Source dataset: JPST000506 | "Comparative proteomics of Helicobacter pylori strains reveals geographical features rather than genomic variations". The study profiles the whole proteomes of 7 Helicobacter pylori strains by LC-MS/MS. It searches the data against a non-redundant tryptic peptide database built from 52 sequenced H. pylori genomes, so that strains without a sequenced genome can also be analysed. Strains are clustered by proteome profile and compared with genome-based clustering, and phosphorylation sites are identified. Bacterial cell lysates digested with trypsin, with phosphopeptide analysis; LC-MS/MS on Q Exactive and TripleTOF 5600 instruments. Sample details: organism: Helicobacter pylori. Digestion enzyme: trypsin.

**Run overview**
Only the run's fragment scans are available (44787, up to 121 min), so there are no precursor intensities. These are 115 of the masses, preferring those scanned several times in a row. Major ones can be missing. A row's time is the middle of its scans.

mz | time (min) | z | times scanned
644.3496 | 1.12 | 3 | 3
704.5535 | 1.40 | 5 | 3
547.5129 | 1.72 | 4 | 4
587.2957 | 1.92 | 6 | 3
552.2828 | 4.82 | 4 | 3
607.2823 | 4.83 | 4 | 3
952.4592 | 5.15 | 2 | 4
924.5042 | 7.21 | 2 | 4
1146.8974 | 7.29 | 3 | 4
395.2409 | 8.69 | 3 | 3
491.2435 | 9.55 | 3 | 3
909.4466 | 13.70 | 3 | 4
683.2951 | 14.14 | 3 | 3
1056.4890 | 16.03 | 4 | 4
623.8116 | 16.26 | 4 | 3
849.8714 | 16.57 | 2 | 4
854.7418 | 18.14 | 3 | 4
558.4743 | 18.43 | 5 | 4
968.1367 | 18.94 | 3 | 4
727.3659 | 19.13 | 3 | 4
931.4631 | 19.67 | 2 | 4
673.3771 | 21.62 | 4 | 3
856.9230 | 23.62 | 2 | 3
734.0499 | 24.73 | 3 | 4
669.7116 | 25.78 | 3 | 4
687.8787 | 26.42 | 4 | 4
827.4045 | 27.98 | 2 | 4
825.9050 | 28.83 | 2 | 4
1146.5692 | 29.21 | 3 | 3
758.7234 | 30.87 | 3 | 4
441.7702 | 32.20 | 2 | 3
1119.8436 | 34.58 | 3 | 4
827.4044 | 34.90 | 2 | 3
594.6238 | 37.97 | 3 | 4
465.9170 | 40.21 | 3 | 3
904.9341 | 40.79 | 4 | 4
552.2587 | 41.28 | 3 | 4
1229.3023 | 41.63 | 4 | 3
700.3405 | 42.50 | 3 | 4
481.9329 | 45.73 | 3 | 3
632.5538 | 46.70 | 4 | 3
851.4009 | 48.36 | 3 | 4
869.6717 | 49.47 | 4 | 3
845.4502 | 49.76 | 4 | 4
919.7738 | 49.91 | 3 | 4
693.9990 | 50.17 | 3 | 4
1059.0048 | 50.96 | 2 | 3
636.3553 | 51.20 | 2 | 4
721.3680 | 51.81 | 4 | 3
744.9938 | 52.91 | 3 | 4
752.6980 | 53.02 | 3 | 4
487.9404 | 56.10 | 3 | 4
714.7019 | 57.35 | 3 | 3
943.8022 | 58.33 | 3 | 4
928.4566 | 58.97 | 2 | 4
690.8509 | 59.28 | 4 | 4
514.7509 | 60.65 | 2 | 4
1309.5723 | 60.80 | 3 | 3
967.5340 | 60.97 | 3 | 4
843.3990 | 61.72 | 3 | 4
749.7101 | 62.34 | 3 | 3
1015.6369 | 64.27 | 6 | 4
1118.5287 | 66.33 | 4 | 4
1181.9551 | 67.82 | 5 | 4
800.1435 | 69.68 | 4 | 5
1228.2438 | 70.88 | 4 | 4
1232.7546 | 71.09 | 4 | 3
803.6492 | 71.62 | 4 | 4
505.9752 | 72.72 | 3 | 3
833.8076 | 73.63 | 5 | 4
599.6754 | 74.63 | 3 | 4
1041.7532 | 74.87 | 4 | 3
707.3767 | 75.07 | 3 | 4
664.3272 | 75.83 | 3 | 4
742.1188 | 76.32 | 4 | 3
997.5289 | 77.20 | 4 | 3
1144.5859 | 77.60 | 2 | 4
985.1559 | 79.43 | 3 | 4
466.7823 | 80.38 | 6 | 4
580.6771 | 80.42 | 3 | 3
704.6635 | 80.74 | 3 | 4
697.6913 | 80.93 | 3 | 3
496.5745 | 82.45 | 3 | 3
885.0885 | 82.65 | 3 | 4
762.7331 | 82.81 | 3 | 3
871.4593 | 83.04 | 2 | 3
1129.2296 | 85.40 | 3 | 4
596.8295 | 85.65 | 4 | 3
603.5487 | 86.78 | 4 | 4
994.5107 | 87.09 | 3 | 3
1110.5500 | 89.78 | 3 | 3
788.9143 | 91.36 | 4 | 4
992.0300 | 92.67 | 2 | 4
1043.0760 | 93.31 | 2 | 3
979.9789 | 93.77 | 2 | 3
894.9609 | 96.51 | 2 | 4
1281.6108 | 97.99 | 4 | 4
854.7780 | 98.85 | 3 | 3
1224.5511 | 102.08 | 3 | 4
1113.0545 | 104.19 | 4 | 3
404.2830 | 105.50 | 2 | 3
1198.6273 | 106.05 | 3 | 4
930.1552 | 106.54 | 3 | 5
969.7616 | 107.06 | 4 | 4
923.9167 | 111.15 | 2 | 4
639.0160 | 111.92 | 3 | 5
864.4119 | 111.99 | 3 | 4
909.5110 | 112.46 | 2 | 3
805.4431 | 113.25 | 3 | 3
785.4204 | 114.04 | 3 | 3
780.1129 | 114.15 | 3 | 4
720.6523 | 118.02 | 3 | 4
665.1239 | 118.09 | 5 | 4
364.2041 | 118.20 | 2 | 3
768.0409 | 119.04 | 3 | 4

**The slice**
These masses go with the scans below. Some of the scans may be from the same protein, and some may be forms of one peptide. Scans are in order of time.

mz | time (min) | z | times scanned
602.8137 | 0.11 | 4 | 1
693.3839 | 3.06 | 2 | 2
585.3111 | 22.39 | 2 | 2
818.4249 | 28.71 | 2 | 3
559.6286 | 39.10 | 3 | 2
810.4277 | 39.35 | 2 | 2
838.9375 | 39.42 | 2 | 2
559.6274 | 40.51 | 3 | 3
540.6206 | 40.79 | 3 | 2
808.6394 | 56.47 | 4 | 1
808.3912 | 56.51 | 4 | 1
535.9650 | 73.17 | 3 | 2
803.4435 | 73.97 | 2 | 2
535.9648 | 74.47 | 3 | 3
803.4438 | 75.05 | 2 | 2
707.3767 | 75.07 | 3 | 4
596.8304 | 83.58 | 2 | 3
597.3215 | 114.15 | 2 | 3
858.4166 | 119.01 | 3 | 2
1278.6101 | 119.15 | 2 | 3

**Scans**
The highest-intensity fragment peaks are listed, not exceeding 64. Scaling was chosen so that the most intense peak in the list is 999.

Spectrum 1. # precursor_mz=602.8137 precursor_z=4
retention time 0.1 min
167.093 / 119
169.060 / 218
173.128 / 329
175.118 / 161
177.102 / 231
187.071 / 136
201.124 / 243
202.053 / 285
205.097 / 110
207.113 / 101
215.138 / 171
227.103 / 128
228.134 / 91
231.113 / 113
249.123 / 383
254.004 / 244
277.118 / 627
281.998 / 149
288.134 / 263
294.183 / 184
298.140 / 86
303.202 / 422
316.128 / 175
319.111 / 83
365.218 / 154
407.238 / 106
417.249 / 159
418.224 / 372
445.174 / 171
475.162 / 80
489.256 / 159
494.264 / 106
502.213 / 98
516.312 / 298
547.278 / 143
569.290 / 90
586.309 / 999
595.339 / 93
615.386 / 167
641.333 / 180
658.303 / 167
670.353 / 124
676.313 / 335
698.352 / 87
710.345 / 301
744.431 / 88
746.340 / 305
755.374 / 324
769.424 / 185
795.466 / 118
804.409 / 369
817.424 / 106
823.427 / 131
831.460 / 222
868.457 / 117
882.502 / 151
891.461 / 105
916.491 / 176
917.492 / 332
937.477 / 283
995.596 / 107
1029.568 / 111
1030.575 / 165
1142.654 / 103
Matched peaks:
- y3 +GVK, 303.202
- y4 +N[+0.9840], 418.224
- y6 +EE, 676.313
- y7 +K, 804.409
- y8 +I, 917.492
- y9 +I, 1030.575
- b2 +EG, 187.071
- y6-18, 658.303
- b2-18, 169.060
- b3-18, 316.128
- b4-18, 445.174
- int KEEN[+0.9840], 502.213
Peptide candidates:
* EGFEFSISRPEVIIKEEN[+0.9840]GVK, 0.90
Protein: Large ribosomal subunit assembly factor BipA (bipA, O25225)

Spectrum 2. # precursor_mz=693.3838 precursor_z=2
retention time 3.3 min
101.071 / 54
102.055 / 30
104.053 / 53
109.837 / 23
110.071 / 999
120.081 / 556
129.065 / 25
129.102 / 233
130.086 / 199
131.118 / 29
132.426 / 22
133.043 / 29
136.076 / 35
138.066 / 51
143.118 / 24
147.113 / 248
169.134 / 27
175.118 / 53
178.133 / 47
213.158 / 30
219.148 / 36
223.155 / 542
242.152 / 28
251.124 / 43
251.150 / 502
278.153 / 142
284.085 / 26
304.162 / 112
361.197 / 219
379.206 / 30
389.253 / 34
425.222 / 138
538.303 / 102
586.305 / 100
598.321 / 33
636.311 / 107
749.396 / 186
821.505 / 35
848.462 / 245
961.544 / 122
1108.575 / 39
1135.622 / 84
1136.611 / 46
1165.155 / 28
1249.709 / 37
Matched peaks:
- y1 +K, 147.113
- y2 +M, 278.153
- y3 +F, 425.222
- y4 +L, 538.303
- y7 +AIV, 821.505
- y10 +QAD, 1135.622
- b2 +HL, 251.150
- b3 +Q, 379.206
- b6 +ADA, 636.311
- b7 +I, 749.396
- b8 +V, 848.462
- b9 +L, 961.544
- y1-18, 129.102
- y1-17, 130.086
- b3-18, 361.197
- a2, 223.155
- int IV, 213.158
- int LQ, 242.152
- imm(Q), 101.071
- imm(M), 104.053
- imm(H), 110.071
- imm(F), 120.081
Peptide candidates:
* HLQADAIVLFMK, 0.99
Protein: DNA protection during starvation protein (dps, P43313)

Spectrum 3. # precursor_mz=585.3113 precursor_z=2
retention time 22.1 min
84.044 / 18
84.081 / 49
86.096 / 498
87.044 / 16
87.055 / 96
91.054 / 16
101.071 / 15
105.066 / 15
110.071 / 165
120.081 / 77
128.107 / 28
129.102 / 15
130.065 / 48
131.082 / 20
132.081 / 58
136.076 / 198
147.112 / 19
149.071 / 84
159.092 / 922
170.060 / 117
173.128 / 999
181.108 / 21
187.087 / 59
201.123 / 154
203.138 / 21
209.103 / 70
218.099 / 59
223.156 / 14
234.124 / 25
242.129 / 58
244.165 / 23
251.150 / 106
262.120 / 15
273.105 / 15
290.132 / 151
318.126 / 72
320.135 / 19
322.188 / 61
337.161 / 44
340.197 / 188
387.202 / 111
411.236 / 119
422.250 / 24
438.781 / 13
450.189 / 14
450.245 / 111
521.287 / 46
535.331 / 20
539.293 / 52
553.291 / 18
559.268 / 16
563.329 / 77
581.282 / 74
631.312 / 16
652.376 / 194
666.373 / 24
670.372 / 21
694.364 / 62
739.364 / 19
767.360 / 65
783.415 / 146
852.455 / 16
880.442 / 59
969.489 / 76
Matched peaks:
- y2 +LA, 203.138
- y3 +H, 340.197
- y4 +A, 411.236
- y5 +Q, 539.293
- y6 +L, 652.376
- y7 +M, 783.415
- y8 +W, 969.489
- b2 +SI, 201.123
- b3 +W, 387.202
- y3-18, 322.188
- a2, 173.128
- int AH-28, 181.108
- int AH, 209.103
- int HL-28, 223.156
- int HL, 251.150
- int WM-28, 290.132
- int WM, 318.126
- int QAH, 337.161
- int LQAH, 450.245
- int WMLQ, 559.268
- imm(Q-17), 84.044
- imm(L/I), 86.096
- imm(Q), 101.071
- imm(H), 110.071
- imm(W), 159.092
Peptide candidates:
* SIWMLQAHLA, 0.99
Protein: DNA protection during starvation protein (dps, P43313)

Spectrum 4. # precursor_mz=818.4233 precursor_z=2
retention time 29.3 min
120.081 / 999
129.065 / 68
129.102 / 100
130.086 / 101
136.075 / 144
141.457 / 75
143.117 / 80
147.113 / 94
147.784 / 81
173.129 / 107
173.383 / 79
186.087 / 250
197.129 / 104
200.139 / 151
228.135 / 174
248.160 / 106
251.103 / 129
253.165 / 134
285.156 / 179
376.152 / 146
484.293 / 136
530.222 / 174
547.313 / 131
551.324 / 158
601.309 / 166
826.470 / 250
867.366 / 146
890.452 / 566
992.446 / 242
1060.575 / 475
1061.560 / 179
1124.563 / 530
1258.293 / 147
Matched peaks:
- y1 +K, 147.113
- y2 +T, 248.160
- y5 +ADI, 547.313
- y8 +PM[+15.9949]V, 890.452
- y10 +SF, 1124.563
- b3 +GGI, 228.135
- b4 +G, 285.156
- y1-18, 129.102
- y1-17, 130.086
- y8-64, 826.470
- a3, 200.139
- int GQ, 186.087
- imm(F), 120.081
Peptide candidates:
* GGIGQVSFPM[+15.9949]VADITK, 0.90
Protein: a variant or close relative of Alkyl hydroperoxide reductase C (ahpC, P21762)

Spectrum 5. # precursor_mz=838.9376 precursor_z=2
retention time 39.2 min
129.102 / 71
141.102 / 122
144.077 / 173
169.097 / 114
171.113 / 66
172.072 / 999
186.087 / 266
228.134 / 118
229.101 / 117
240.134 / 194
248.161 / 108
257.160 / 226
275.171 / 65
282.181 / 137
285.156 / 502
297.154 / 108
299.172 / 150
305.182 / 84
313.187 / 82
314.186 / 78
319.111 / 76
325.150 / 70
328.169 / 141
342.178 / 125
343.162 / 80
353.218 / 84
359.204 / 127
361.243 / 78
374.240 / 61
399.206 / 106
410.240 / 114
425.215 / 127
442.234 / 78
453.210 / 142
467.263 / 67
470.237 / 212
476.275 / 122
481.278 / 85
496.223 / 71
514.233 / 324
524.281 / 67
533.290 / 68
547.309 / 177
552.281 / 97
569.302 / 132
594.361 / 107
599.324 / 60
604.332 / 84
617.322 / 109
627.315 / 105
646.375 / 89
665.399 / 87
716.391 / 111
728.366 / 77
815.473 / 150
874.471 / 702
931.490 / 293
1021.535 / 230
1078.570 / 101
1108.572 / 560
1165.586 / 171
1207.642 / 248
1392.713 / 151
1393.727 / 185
Matched peaks:
- y2 +TK, 248.161
- y3 +I, 361.243
- y4 +D, 476.275
- y5 +A, 547.309
- y6 +V, 646.375
- y8 +PM, 874.471
- y9 +F, 1021.535
- y10 +S, 1108.572
- y11 +V, 1207.642
- y13 +GQ, 1392.713
- b2 +[+57.0215]-GG, 172.072
- b3 +I, 285.156
- b4 +G, 342.178
- b5 +Q, 470.237
- b6 +V, 569.302
- y1-18, 129.102
- b5-17, 453.210
- b6-17, 552.281
- a2, 144.077
- a3, 257.160
- int GI, 171.113
- int GQ, 186.087
- int QV, 228.134
- int PM, 229.101
- int IGQ, 299.172
- int PMV, 328.169
- int PMVA, 399.206
- int PMVAD, 514.233
- int PMVADI, 627.315
- y13 M+1, 1393.727
Peptide candidates:
* [+57.0215]-GGIGQVSFPMVADITK, 0.70
Protein: a variant or close relative of Alkyl hydroperoxide reductase C (ahpC, P21762), if the peptide is right

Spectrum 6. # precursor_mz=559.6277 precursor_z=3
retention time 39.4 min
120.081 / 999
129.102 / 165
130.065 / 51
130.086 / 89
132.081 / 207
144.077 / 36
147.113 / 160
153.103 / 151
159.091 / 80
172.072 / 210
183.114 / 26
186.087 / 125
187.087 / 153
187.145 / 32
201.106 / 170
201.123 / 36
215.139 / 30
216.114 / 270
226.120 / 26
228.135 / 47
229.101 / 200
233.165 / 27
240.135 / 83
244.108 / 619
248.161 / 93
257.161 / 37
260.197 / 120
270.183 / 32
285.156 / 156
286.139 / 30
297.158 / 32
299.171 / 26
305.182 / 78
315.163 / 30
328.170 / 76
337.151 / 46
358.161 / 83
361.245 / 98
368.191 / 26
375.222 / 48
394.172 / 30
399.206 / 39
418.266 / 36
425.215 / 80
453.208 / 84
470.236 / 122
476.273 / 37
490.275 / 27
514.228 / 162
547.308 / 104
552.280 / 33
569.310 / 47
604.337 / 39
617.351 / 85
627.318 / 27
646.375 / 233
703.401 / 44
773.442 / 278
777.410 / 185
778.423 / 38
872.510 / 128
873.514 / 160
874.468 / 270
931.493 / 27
Relative to scan 4, the neutral mass is about 41.03 Da heavier. Shared peaks include that scan's y1, y2 and y5.
Matched peaks:
- y1 +K, 147.113
- y2 +T, 248.161
- y3 +I, 361.245
- y4 +D, 476.273
- y5 +A, 547.308
- y6 +V, 646.375
- y7 +M, 777.410
- y8 +P, 874.468
- b2 +[+57.0215]-GG, 172.072
- b3 +I, 285.156
- b5 +GQ, 470.236
- b6 +V, 569.310
- y1-18, 129.102
- y1-17, 130.086
- b5-17, 453.208
- b6-17, 552.280
- a2, 144.077
- a3, 257.161
- int GQ, 186.087
- int IT-28, 187.145
- int PM-28, 201.106
- int IT, 215.139
- int QV, 228.135
- int PM, 229.101
- int VAD, 286.139
- int IGQ, 299.171
- int PMV, 328.170
- int PMVA, 399.206
- int PMVADI, 627.318
- imm(F), 120.081
Peptide candidates:
* [+57.0215]-GGIGQVSFPMVADITK, 0.70
Protein: a variant or close relative of Alkyl hydroperoxide reductase C (ahpC, P21762), if the peptide is right

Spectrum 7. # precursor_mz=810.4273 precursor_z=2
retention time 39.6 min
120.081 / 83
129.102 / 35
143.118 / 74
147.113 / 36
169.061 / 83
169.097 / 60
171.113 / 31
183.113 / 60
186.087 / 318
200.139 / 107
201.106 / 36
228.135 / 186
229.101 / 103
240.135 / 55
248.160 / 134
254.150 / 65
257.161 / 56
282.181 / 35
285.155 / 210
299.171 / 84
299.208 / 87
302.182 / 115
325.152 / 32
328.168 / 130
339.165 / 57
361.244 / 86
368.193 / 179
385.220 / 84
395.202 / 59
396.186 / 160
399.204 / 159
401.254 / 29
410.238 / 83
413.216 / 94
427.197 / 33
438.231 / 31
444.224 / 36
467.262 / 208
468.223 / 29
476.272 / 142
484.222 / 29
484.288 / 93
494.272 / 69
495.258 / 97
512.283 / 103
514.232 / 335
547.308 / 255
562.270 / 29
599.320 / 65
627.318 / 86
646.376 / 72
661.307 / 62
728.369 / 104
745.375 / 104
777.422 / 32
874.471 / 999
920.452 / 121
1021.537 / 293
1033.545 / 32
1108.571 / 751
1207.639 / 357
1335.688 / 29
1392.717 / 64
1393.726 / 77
Relative to scan 4, the neutral mass is about 15.99 Da lighter. Shared peaks include scan 4's b3, b4, y1, y2 and y5. Moved by the same mass: scan 4's y8 to 874.471, y10 to 1108.571.
Matched peaks:
- y1 +K, 147.113
- y2 +T, 248.160
- y3 +I, 361.244
- y4 +D, 476.272
- y5 +A, 547.308
- y6 +V, 646.376
- y7 +M, 777.422
- y8 +P, 874.471
- y9 +F, 1021.537
- y10 +S, 1108.571
- y11 +V, 1207.639
- y12 +Q, 1335.688
- y13 +G, 1392.717
- b3 +GGI, 228.135
- b4 +G, 285.155
- b5 +Q, 413.216
- b6 +V, 512.283
- b7 +S, 599.320
- y1-18, 129.102
- b5-18, 395.202
- b5-17, 396.186
- b6-18, 494.272
- b6-17, 495.258
- b8-18, 728.369
- a3, 200.139
- a4, 257.161
- a5, 385.220
- a6, 484.288
- int GI-28, 143.118
- int GI, 171.113
- int GQ, 186.087
- int PM-28, 201.106
- int PM, 229.101
- int IGQ, 299.171
- int PMV, 328.168
- int PMVA, 399.204
- int PMVAD, 514.232
- int PMVADI, 627.318
- imm(F), 120.081
- y13 M+1, 1393.726
Peptide candidates:
* GGIGQVSFPMVADITK, 0.99
Protein: a variant or close relative of Alkyl hydroperoxide reductase C (ahpC, P21762)

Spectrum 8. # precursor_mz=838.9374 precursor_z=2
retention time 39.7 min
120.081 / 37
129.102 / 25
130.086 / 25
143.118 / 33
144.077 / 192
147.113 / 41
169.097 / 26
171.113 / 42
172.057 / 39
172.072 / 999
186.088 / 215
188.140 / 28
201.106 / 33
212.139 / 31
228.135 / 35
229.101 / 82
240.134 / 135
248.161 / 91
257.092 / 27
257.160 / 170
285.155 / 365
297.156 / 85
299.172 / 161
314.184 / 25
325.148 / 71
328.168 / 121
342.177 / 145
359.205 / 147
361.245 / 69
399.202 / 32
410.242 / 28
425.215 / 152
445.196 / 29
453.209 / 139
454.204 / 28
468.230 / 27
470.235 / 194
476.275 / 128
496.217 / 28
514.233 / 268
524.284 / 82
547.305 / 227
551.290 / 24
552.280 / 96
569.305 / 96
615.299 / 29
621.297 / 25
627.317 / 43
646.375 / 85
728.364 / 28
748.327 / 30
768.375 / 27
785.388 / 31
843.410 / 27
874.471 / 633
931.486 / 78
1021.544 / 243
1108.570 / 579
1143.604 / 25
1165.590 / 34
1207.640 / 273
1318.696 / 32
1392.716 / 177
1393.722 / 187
Against scan 7, this peptide measures about 57.02 Da heavier. The peaks in common include that scan's y4, y5, y6, y8, y9, y10, y11 and y13. Moved by the same mass: scan 7's b3 to 285.155, b4 to 342.177, b5 to 470.235, b6 to 569.305.
Matched peaks:
- y1 +K, 147.113
- y2 +T, 248.161
- y3 +I, 361.245
- y4 +D, 476.275
- y5 +A, 547.305
- y6 +V, 646.375
- y8 +PM, 874.471
- y9 +F, 1021.544
- y10 +S, 1108.570
- y11 +V, 1207.640
- y13 +GQ, 1392.716
- b2 +[+57.0215]-GG, 172.072
- b3 +I, 285.155
- b4 +G, 342.177
- b5 +Q, 470.235
- b6 +V, 569.305
- y1-18, 129.102
- y1-17, 130.086
- b5-17, 453.209
- b6-18, 551.290
- b6-17, 552.280
- b8-18, 785.388
- a2, 144.077
- a3, 257.160
- a4, 314.184
- int GI-28, 143.118
- int GI, 171.113
- int GQ, 186.088
- int PM-28, 201.106
- int QV, 228.135
- int PM, 229.101
- int IGQ, 299.172
- int PMV, 328.168
- int PMVAD, 514.233
- int PMVADI, 627.317
- imm(F), 120.081
- y13 M+1, 1393.722
Peptide candidates:
* [+57.0215]-GGIGQVSFPMVADITK, 0.65
Protein: a variant or close relative of Alkyl hydroperoxide reductase C (ahpC, P21762), if the peptide is right

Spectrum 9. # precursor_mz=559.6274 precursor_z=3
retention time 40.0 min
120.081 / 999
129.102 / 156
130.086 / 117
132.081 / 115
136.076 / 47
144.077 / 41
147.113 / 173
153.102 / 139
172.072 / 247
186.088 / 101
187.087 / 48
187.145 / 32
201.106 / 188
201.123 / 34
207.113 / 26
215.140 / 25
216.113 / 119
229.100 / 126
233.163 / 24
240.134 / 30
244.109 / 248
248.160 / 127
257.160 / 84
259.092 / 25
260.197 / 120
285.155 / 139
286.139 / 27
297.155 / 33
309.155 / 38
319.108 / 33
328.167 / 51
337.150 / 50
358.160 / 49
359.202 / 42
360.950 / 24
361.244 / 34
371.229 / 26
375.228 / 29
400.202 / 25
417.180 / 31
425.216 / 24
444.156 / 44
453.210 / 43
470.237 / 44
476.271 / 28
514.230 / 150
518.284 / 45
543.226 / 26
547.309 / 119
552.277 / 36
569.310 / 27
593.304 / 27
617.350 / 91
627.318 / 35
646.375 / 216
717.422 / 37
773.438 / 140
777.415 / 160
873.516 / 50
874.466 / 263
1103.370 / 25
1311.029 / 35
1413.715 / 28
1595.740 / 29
Against scan 7, this peptide measures about 57.02 Da heavier. Shared peaks include that scan's y1, y2, y3, y4, y5, y6, y7 and y8. Shifted by that mass: that scan's b3 to 285.155, b5 to 470.237, b6 to 569.310.
Matched peaks:
- y1 +K, 147.113
- y2 +T, 248.160
- y3 +I, 361.244
- y4 +D, 476.271
- y5 +A, 547.309
- y6 +V, 646.375
- y7 +M, 777.415
- y8 +P, 874.466
- b2 +[+57.0215]-GG, 172.072
- b3 +I, 285.155
- b5 +GQ, 470.237
- b6 +V, 569.310
- y1-18, 129.102
- y1-17, 130.086
- b5-17, 453.210
- b6-17, 552.277
- a2, 144.077
- a3, 257.160
- int GQ, 186.088
- int IT-28, 187.145
- int PM-28, 201.106
- int IT, 215.140
- int PM, 229.100
- int VAD, 286.139
- int PMV, 328.167
- int MVAD, 417.180
- int PMVAD, 514.230
- int PMVADI, 627.318
- imm(F), 120.081
Peptide candidates:
* [+57.0215]-GGIGQVSFPMVADITK, 0.70
Protein: a variant or close relative of Alkyl hydroperoxide reductase C (ahpC, P21762), if the peptide is right

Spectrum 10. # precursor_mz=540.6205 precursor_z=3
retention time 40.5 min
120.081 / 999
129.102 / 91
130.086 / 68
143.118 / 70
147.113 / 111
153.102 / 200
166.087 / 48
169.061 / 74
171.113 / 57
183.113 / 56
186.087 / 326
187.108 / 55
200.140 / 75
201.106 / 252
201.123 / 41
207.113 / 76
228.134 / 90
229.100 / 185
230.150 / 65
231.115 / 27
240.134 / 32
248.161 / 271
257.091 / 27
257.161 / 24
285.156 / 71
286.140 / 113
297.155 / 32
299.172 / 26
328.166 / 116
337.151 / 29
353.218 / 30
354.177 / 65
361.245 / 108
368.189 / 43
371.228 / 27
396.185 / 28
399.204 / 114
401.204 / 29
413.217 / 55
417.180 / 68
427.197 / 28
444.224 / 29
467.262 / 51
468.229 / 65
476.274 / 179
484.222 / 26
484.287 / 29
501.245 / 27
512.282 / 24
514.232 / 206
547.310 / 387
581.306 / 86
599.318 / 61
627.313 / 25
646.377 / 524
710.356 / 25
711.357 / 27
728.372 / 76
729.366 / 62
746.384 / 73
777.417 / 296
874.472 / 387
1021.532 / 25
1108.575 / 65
The same neutral mass as scan 7, at another charge. Recurring here: scan 7's y3, y4, y5, y6, y7, y8, y9 and y10.
Matched peaks:
- y1 +K, 147.113
- y2 +T, 248.161
- y3 +I, 361.245
- y4 +D, 476.274
- y5 +A, 547.310
- y6 +V, 646.377
- y7 +M, 777.417
- y8 +P, 874.472
- y9 +F, 1021.532
- y10 +S, 1108.575
- b3 +GGI, 228.134
- b4 +G, 285.156
- b5 +Q, 413.217
- b6 +V, 512.282
- b7 +S, 599.318
- b8 +F, 746.384
- y1-18, 129.102
- y1-17, 130.086
- y2-18, 230.150
- b5-17, 396.185
- b7-18, 581.306
- b8-18, 728.372
- b8-17, 729.366
- a3, 200.140
- a4, 257.161
- a6, 484.287
- int GI-28, 143.118
- int GI, 171.113
- int GQ, 186.087
- int VS, 187.108
- int PM-28, 201.106
- int PM, 229.100
- int MV, 231.115
- int VAD, 286.140
- int IGQ, 299.172
- int PMV, 328.166
- int PMVA, 399.204
- int ADIT, 401.204
- int MVAD, 417.180
- int PMVAD, 514.232
- imm(F), 120.081
Peptide candidates:
* GGIGQVSFPMVADITK, 0.99
Protein: a variant or close relative of Alkyl hydroperoxide reductase C (ahpC, P21762)

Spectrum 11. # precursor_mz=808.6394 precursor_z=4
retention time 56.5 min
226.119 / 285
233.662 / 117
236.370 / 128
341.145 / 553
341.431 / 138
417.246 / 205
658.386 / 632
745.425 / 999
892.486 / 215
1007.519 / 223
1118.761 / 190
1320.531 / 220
Matched peaks:
- y3 +IER, 417.246
- y6 +GAI, 658.386
- y7 +S, 745.425
- y8 +F, 892.486
- y9 +D, 1007.519
- b11, 1320.531
- int PQ, 226.119
- int PQD, 341.145
Peptide candidates:
* EEN[+0.9840]GVKC[+57.0215]EPFEHLVIDTPQDFSGAIIER with an M+1 precursor, 0.60
Protein: Large ribosomal subunit assembly factor BipA (bipA, O25225), if the peptide is right

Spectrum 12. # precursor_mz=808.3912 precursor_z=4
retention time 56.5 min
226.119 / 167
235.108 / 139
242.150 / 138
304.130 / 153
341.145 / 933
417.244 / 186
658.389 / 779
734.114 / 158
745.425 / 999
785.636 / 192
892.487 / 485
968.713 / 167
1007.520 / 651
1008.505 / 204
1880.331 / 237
Matched peaks:
- y3 +IER, 417.244
- y6 +GAI, 658.389
- y7 +S, 745.425
- y8 +F, 892.487
- y9 +D, 1007.520
- int PQ, 226.119
- int FS, 235.108
- int GAI, 242.150
- int PQD, 341.145
Peptide candidates:
* EEN[+0.9840]GVKC[+57.0215]EPFEHLVIDTPQDFSGAIIER, 0.35
* EENGVKC[+57.0215]EPFEHLVIDTPQDFSGAIIER with an M+1 precursor, 0.25
The 1 Da shift has two readings: isotope or deamidation.
Protein: Large ribosomal subunit assembly factor BipA (bipA, O25225), if the peptide is right

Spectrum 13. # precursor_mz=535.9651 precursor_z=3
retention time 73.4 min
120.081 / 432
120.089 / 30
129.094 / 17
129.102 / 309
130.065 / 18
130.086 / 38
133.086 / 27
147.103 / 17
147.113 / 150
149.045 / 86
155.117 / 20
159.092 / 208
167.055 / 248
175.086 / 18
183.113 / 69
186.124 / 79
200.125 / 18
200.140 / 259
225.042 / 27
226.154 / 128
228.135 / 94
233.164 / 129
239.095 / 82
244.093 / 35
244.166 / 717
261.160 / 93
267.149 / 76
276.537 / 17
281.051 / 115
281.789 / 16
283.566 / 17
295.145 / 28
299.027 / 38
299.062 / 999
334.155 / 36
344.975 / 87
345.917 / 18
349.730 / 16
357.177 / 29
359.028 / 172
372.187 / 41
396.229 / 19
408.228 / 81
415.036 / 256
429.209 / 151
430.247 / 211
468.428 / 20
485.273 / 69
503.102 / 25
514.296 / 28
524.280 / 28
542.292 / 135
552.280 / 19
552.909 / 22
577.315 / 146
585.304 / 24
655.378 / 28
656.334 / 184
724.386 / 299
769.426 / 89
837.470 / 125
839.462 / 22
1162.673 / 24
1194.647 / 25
Matched peaks:
- y1 +K, 147.113
- y2 +P, 244.166
- y3 +W, 430.247
- y4 +F, 577.315
- y5 +F, 724.386
- y6 +L, 837.470
- b2 +NL, 228.135
- b6, 585.304
- b7 +A, 656.334
- b8 +I, 769.426
- y1-18, 129.102
- y1-17, 130.086
- y2-18, 226.154
- b3-18, 267.149
- b4-17, 396.229
- a2, 200.140
- int GK, 186.124
- int LF-28, 233.164
- int S[+27.9949]GA, 244.093
- int LF, 261.160
- int FF, 295.145
- int FW, 334.155
- int S[+27.9949]GAI, 357.177
- int KS[+27.9949]GA, 372.187
- int LFF, 408.228
- imm(F), 120.081
- imm(W), 159.092
Peptide candidates:
* NLGKS[+27.9949]GAILFFWPK, 0.60
* NLGK[+27.9949]SGAILFFWPK, 0.20
* [+27.9949]-NLGKSGAILFFWPK, 0.10
The peaks do not settle the modification site.
Protein: a variant or close relative of Alkyl hydroperoxide reductase C (ahpC, P21762)

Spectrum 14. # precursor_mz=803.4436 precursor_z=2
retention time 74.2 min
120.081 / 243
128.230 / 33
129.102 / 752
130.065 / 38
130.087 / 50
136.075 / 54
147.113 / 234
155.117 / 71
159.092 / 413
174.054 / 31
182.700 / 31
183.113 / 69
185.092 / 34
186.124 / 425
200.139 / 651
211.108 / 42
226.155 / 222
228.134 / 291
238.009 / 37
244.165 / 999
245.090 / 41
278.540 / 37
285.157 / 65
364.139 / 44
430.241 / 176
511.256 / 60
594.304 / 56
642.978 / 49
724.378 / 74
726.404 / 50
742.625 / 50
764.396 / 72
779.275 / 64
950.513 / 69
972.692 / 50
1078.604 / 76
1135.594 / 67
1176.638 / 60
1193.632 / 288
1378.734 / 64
Matched peaks:
- y1 +K, 147.113
- y2 +P, 244.165
- y3 +W, 430.241
- y5 +FF, 724.378
- y9, 1078.604
- y10 +S[+27.9949], 1193.632
- y12 +GK, 1378.734
- b2 +NL, 228.134
- b3 +G, 285.157
- b11, 1176.638
- y1-18, 129.102
- y1-17, 130.087
- y2-18, 226.155
- b2-17, 211.108
- b5-17, 511.256
- a2, 200.139
- int GK, 186.124
- int LFFW, 594.304
- imm(F), 120.081
- imm(W), 159.092
Peptide candidates:
* NLGKS[+27.9949]GAILFFWPK, 0.90
Protein: a variant or close relative of Alkyl hydroperoxide reductase C (ahpC, P21762)

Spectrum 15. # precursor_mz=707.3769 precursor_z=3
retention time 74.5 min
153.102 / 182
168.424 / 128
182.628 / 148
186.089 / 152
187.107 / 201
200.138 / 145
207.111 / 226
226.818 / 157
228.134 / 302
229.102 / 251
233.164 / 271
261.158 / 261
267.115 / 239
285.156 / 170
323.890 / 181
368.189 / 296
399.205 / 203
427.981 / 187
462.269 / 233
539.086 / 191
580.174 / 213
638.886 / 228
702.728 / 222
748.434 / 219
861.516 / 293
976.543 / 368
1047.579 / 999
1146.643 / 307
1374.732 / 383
Matched peaks:
- y4, 462.269
- y6 +TK[+57.0215], 748.434
- y7 +I, 861.516
- y8 +D, 976.543
- y9 +A, 1047.579
- y10 +V, 1146.643
- y12 +PM, 1374.732
- b3 +GGI, 228.134
- b4 +G, 285.156
- a3, 200.138
- int GQ, 186.089
- int VS, 187.107
- int PM, 229.102
- int PMVA, 399.205
Peptide candidates:
* GGIGQVSFPMVADITK[+57.0215]SISR, 0.40
Protein: a variant or close relative of Alkyl hydroperoxide reductase C (ahpC, P21762), if the peptide is right

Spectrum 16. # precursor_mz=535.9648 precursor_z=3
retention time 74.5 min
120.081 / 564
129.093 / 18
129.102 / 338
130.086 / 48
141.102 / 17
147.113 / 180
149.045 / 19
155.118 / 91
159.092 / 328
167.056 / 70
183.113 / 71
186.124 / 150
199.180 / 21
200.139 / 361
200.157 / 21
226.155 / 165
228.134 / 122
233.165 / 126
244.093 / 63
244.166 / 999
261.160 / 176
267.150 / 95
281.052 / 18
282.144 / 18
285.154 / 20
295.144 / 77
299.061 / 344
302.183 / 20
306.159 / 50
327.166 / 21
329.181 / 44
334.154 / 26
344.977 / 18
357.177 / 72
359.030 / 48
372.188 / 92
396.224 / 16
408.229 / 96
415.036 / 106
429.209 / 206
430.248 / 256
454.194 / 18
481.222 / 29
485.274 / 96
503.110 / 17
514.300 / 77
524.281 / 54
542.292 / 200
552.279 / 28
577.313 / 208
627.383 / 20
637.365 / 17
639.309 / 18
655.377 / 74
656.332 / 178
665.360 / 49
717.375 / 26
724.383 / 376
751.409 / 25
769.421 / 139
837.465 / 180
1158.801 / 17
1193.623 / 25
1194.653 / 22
Same neutral mass as scan 14, in a different charge state and at about the same time. Recurring here: that scan's b2, b3, y1, y2, y3, y5 and y10.
Matched peaks:
- y1 +K, 147.113
- y2 +P, 244.166
- y3 +W, 430.248
- y4 +F, 577.313
- y5 +F, 724.383
- y6 +L, 837.465
- y10, 1193.623
- b2 +NL, 228.134
- b3 +G, 285.154
- b7, 656.332
- b8 +I, 769.421
- y1-18, 129.102
- y1-17, 130.086
- y2-18, 226.155
- b4-17, 396.224
- b7-17, 639.309
- b8-18, 751.409
- a2, 200.139
- int GK, 186.124
- int LF-28, 233.165
- int S[+27.9949]GA, 244.093
- int LF, 261.160
- int FF-28, 267.150
- int FF, 295.144
- int FW-28, 306.159
- int FW, 334.154
- int S[+27.9949]GAI, 357.177
- int KS[+27.9949]GA, 372.188
- int LFF, 408.229
- int FFW, 481.222
- imm(F), 120.081
- imm(W), 159.092
Peptide candidates:
* NLGKS[+27.9949]GAILFFWPK, 0.80
* NLGK[+27.9949]SGAILFFWPK, 0.05
The peaks do not settle the modification site.
Protein: a variant or close relative of Alkyl hydroperoxide reductase C (ahpC, P21762)

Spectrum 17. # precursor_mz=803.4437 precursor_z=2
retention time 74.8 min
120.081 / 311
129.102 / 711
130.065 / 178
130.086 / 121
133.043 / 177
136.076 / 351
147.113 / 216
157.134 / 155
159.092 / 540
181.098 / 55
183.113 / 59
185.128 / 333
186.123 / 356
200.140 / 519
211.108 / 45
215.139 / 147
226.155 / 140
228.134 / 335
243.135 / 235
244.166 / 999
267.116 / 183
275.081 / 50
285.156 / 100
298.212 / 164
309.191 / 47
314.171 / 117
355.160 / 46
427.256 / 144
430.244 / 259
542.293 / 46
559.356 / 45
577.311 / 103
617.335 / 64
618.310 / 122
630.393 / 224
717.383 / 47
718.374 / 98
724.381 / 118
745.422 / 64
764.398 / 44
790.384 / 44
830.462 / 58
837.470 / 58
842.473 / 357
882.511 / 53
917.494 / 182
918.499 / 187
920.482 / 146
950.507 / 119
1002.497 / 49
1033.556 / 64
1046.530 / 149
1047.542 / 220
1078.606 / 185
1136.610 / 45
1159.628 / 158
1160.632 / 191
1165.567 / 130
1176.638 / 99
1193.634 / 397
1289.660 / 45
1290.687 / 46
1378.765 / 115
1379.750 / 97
Same precursor as scan 14. Shared peaks include that scan's b3, b11, y1, y2, y3, y5, y9 and y10.
Matched peaks:
- y1 +K, 147.113
- y2 +P, 244.166
- y3 +W, 430.244
- y4 +F, 577.311
- y5 +F, 724.381
- y6 +L, 837.470
- y9 +GAI, 1078.606
- y10 +S[+27.9949], 1193.634
- y12 +GK, 1378.765
- b2 +NL, 228.134
- b3 +G, 285.156
- b9, 882.511
- b11 +FF, 1176.638
- y1-18, 129.102
- y1-17, 130.086
- y2-18, 226.155
- b2-17, 211.108
- b11-17, 1159.628
- a2, 200.140
- int AI-28, 157.134
- int AI, 185.128
- int GK, 186.123
- int AIL, 298.212
- imm(F), 120.081
- imm(W), 159.092
- b11-17 M+1, 1160.632
Peptide candidates:
* NLGKS[+27.9949]GAILFFWPK, 0.90
Protein: a variant or close relative of Alkyl hydroperoxide reductase C (ahpC, P21762)

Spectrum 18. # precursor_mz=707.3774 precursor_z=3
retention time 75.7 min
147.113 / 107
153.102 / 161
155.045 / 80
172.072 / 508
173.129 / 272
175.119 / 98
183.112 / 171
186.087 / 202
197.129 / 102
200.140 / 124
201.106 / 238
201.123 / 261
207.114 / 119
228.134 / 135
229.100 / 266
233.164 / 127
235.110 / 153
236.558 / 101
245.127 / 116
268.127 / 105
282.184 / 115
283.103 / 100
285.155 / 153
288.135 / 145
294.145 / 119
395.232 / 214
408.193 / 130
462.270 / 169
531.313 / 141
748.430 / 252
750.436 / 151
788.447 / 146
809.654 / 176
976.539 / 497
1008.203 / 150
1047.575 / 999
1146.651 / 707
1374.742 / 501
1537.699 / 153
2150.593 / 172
Matched peaks:
- y1 +R, 175.119
- y4 +SIS, 462.270
- y6 +TK[+57.0215], 748.430
- y8 +DI, 976.539
- y9 +A, 1047.575
- y10 +V, 1146.651
- y12 +PM, 1374.742
- b3 +GGI, 228.134
- b4 +G, 285.155
- y2-17, 245.127
- a3, 200.140
- int SI-28, 173.129
- int SI-18, 183.112
- int GQ, 186.087
- int PM-28, 201.106
- int SI, 201.123
- int SF-28, 207.114
- int PM, 229.100
- int SF, 235.110
Peptide candidates:
* GGIGQVSFPMVADITK[+57.0215]SISR, 0.40
Protein: a variant or close relative of Alkyl hydroperoxide reductase C (ahpC, P21762), if the peptide is right

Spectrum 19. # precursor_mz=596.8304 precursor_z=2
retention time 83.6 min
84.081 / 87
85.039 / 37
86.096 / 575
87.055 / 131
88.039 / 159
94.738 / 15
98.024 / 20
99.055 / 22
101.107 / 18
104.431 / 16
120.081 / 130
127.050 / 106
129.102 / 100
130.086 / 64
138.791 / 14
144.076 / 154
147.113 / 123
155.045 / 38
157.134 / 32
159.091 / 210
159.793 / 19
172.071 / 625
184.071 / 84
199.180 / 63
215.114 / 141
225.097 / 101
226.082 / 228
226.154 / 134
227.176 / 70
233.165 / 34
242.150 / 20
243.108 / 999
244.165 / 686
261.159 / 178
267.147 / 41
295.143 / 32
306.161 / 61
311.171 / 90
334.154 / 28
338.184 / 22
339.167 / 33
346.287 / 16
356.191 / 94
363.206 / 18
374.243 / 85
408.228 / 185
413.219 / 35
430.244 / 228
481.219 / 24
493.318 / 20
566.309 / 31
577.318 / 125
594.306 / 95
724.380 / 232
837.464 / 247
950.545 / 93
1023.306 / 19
Matched peaks:
- y1 +K, 147.113
- y2 +P, 244.165
- y3 +W, 430.244
- y4 +F, 577.318
- y5 +F, 724.380
- y6 +L, 837.464
- y7 +I, 950.545
- b2 +NG, 172.071
- b3 +A, 243.108
- b4 +I, 356.191
- y1-18, 129.102
- y1-17, 130.086
- y2-18, 226.154
- y3-17, 413.219
- b2-17, 155.045
- b3-18, 225.097
- b3-17, 226.082
- b4-18, 338.184
- b4-17, 339.167
- a1, 87.055
- a2, 144.076
- a3, 215.114
- int IL-28, 199.180
- int IL, 227.176
- int LF-28, 233.165
- int GAI, 242.150
- int LF, 261.159
- int FF-28, 267.147
- int FF, 295.143
- int FW-28, 306.161
- int FW, 334.154
- int ILF, 374.243
- int LFF, 408.228
- int FFW, 481.219
- int LFFW, 594.306
- imm(K-17), 84.081
- imm(L/I), 86.096
- imm(K), 101.107
- imm(F), 120.081
- imm(W), 159.091
Peptide candidates:
* NGAILFFWPK, 0.99
Protein: Alkyl hydroperoxide reductase C (ahpC, P21762)

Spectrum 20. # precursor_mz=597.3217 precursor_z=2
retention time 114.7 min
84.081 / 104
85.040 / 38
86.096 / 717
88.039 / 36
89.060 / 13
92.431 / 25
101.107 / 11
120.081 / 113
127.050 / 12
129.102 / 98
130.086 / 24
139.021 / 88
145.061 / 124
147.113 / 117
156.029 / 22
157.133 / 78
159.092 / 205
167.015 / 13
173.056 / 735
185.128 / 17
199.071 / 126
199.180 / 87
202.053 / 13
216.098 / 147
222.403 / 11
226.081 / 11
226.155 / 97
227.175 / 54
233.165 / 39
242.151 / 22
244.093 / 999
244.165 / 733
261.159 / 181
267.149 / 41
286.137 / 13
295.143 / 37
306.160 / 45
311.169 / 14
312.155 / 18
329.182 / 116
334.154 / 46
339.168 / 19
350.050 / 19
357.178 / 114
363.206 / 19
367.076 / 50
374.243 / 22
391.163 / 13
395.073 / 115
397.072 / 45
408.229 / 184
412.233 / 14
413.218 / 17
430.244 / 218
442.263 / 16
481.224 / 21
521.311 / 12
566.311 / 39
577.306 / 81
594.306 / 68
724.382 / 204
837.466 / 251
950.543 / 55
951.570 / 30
Against scan 14, the neutral mass is about 412.24 Da lighter. The peaks in common include that scan's y1, y2, y3 and y5.
Matched peaks:
- y1 +K, 147.113
- y2 +P, 244.165
- y3 +W, 430.244
- y5 +FF, 724.382
- y6 +L, 837.466
- y7 +I, 950.543
- b2 +S[+27.9949]G, 173.056
- b3 +A, 244.093
- b4 +I, 357.178
- y1-18, 129.102
- y1-17, 130.086
- y2-18, 226.155
- y3-18, 412.233
- y3-17, 413.218
- b3-18, 226.081
- b4-18, 339.168
- a1, 88.039
- a2, 145.061
- a3, 216.098
- a4, 329.182
- int AI-28, 157.133
- int AI, 185.128
- int IL-28, 199.180
- int IL, 227.175
- int LF-28, 233.165
- int GAI, 242.151
- int LF, 261.159
- int FF-28, 267.149
- int FF, 295.143
- int FW-28, 306.160
- int FW, 334.154
- int ILF, 374.243
- int LFF, 408.229
- int FFW, 481.224
- int ILFF, 521.311
- int LFFW, 594.306
- imm(K-17), 84.081
- imm(L/I), 86.096
- imm(K), 101.107
- imm(F), 120.081
- imm(W), 159.092
Peptide candidates:
* S[+27.9949]GAILFFWPK, 0.55
* [+27.9949]-SGAILFFWPK, 0.30
The peaks do not settle the modification site.
Protein: a variant or close relative of Alkyl hydroperoxide reductase C (ahpC, P21762)

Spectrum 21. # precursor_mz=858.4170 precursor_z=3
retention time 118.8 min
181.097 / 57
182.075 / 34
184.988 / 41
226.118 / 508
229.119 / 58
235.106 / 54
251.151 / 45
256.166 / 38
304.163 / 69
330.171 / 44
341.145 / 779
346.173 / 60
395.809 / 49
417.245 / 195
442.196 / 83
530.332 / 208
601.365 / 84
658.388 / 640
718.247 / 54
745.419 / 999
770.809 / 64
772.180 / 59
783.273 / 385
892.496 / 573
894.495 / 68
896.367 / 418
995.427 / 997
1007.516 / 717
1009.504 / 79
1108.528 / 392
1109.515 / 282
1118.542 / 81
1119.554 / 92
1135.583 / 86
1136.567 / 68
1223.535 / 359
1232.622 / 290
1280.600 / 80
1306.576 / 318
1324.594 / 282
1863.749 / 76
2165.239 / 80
Matched peaks:
- y2 +ER, 304.163
- y3 +I, 417.245
- y4 +I, 530.332
- y5 +A, 601.365
- y6 +G, 658.388
- y7 +S, 745.419
- y8 +F, 892.496
- y9 +D, 1007.516
- y10 +Q, 1135.583
- y11 +P, 1232.622
- y10-17, 1118.542
- int PQD, 341.145
- int DTPQ, 442.196
- y10-17 M+1, 1119.554
Peptide candidates:
* C[+57.0215]EPFEHLVIDTPQDFSGAIIER, 0.90
Protein: Large ribosomal subunit assembly factor BipA (bipA, O25225)

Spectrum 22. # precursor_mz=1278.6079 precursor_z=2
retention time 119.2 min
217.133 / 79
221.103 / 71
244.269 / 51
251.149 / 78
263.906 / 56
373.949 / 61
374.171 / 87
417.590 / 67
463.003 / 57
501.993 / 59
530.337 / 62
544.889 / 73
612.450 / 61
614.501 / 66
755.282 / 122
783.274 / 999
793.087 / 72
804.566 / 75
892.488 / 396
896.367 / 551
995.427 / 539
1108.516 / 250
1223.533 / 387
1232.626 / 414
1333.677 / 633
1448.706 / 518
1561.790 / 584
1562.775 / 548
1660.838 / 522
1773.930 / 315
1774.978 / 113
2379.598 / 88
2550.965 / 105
Matched peaks:
- y4, 530.337
- y8, 892.488
- y11 +PQD, 1232.626
- y12 +T, 1333.677
- y13 +D, 1448.706
- y14 +I, 1561.790
- y15 +V, 1660.838
- y16 +L, 1773.930
- b6, 783.274
- b7 +L, 896.367
- b8 +V, 995.427
- b9 +I, 1108.516
- b10 +D, 1223.533
- a6, 755.282
- int HL, 251.149
- int EPF, 374.171
Peptide candidates:
* C[+39.9949]EPFEHLVIDTPQDFSGAIIER, 0.35
Protein: Large ribosomal subunit assembly factor BipA (bipA, O25225), if the peptide is right

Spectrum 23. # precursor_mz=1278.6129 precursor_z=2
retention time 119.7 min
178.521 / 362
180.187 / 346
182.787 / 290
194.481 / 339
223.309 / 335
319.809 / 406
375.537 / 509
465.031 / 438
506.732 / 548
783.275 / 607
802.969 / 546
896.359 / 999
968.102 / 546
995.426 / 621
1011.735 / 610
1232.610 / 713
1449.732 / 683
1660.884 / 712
Matched peaks:
- b6, 783.275
- b7 +L, 896.359
- b8 +V, 995.426
Peptide candidates:
* C[+39.9949]EPFEHLVIDTPQDFSGAIIER, 0.35
Protein: Large ribosomal subunit assembly factor BipA (bipA, O25225), if the peptide is right

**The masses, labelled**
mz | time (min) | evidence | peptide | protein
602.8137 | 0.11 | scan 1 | EGFEFSISRPEVIIKEEN[+0.9840]GVK | bipA
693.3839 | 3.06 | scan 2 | HLQADAIVLFMK | dps
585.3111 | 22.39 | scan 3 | SIWMLQAHLA | dps
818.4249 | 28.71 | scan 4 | GGIGQVSFPM[+15.9949]VADITK | a variant or close relative of ahpC
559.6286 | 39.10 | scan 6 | [+57.0215]-GGIGQVSFPMVADITK (uncertain) | a variant or close relative of ahpC, if the peptide is right
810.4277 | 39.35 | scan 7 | GGIGQVSFPMVADITK | a variant or close relative of ahpC
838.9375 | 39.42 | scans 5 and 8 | [+57.0215]-GGIGQVSFPMVADITK (uncertain) | a variant or close relative of ahpC, if the peptide is right
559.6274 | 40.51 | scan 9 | [+57.0215]-GGIGQVSFPMVADITK (uncertain) | a variant or close relative of ahpC, if the peptide is right
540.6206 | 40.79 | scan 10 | GGIGQVSFPMVADITK | a variant or close relative of ahpC
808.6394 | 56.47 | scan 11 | EEN[+0.9840]GVKC[+57.0215]EPFEHLVIDTPQDFSGAIIER with an M+1 precursor (uncertain) | bipA, if the peptide is right
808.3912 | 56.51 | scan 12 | EEN[+0.9840]GVKC[+57.0215]EPFEHLVIDTPQDFSGAIIER (only a guess) | bipA, if the peptide is right
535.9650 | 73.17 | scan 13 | NLGKS[+27.9949]GAILFFWPK (site uncertain) | a variant or close relative of ahpC
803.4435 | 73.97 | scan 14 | NLGKS[+27.9949]GAILFFWPK | a variant or close relative of ahpC
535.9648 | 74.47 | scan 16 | NLGKS[+27.9949]GAILFFWPK (site uncertain) | a variant or close relative of ahpC
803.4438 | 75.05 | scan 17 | NLGKS[+27.9949]GAILFFWPK | a variant or close relative of ahpC
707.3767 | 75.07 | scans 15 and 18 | GGIGQVSFPMVADITK[+57.0215]SISR (only a guess) | a variant or close relative of ahpC, if the peptide is right
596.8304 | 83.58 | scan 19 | NGAILFFWPK | ahpC
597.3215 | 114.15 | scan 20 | S[+27.9949]GAILFFWPK (site uncertain) | a variant or close relative of ahpC
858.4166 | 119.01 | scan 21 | C[+57.0215]EPFEHLVIDTPQDFSGAIIER | bipA
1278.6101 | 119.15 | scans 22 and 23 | C[+39.9949]EPFEHLVIDTPQDFSGAIIER (only a guess) | bipA, if the peptide is right

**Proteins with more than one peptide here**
- Scans 1 and 21: 2 peptides of Large ribosomal subunit assembly factor BipA (bipA, O25225). These scans cover residues 374-416 of its 599 residues. Scans 11, 12, 22 and 23 may belong here too.
- Scans 2 and 3: 2 peptides of DNA protection during starvation protein (dps, P43313). These scans cover residues 9-20 and 135-144 of its 144 residues.
- Scans 4, 7, 10, 13, 14, 16, 17, 19 and 20: 4 peptides of Alkyl hydroperoxide reductase C (ahpC, P21762) or of its close relatives. Scans 5, 6, 8, 9, 15 and 18 may belong here too.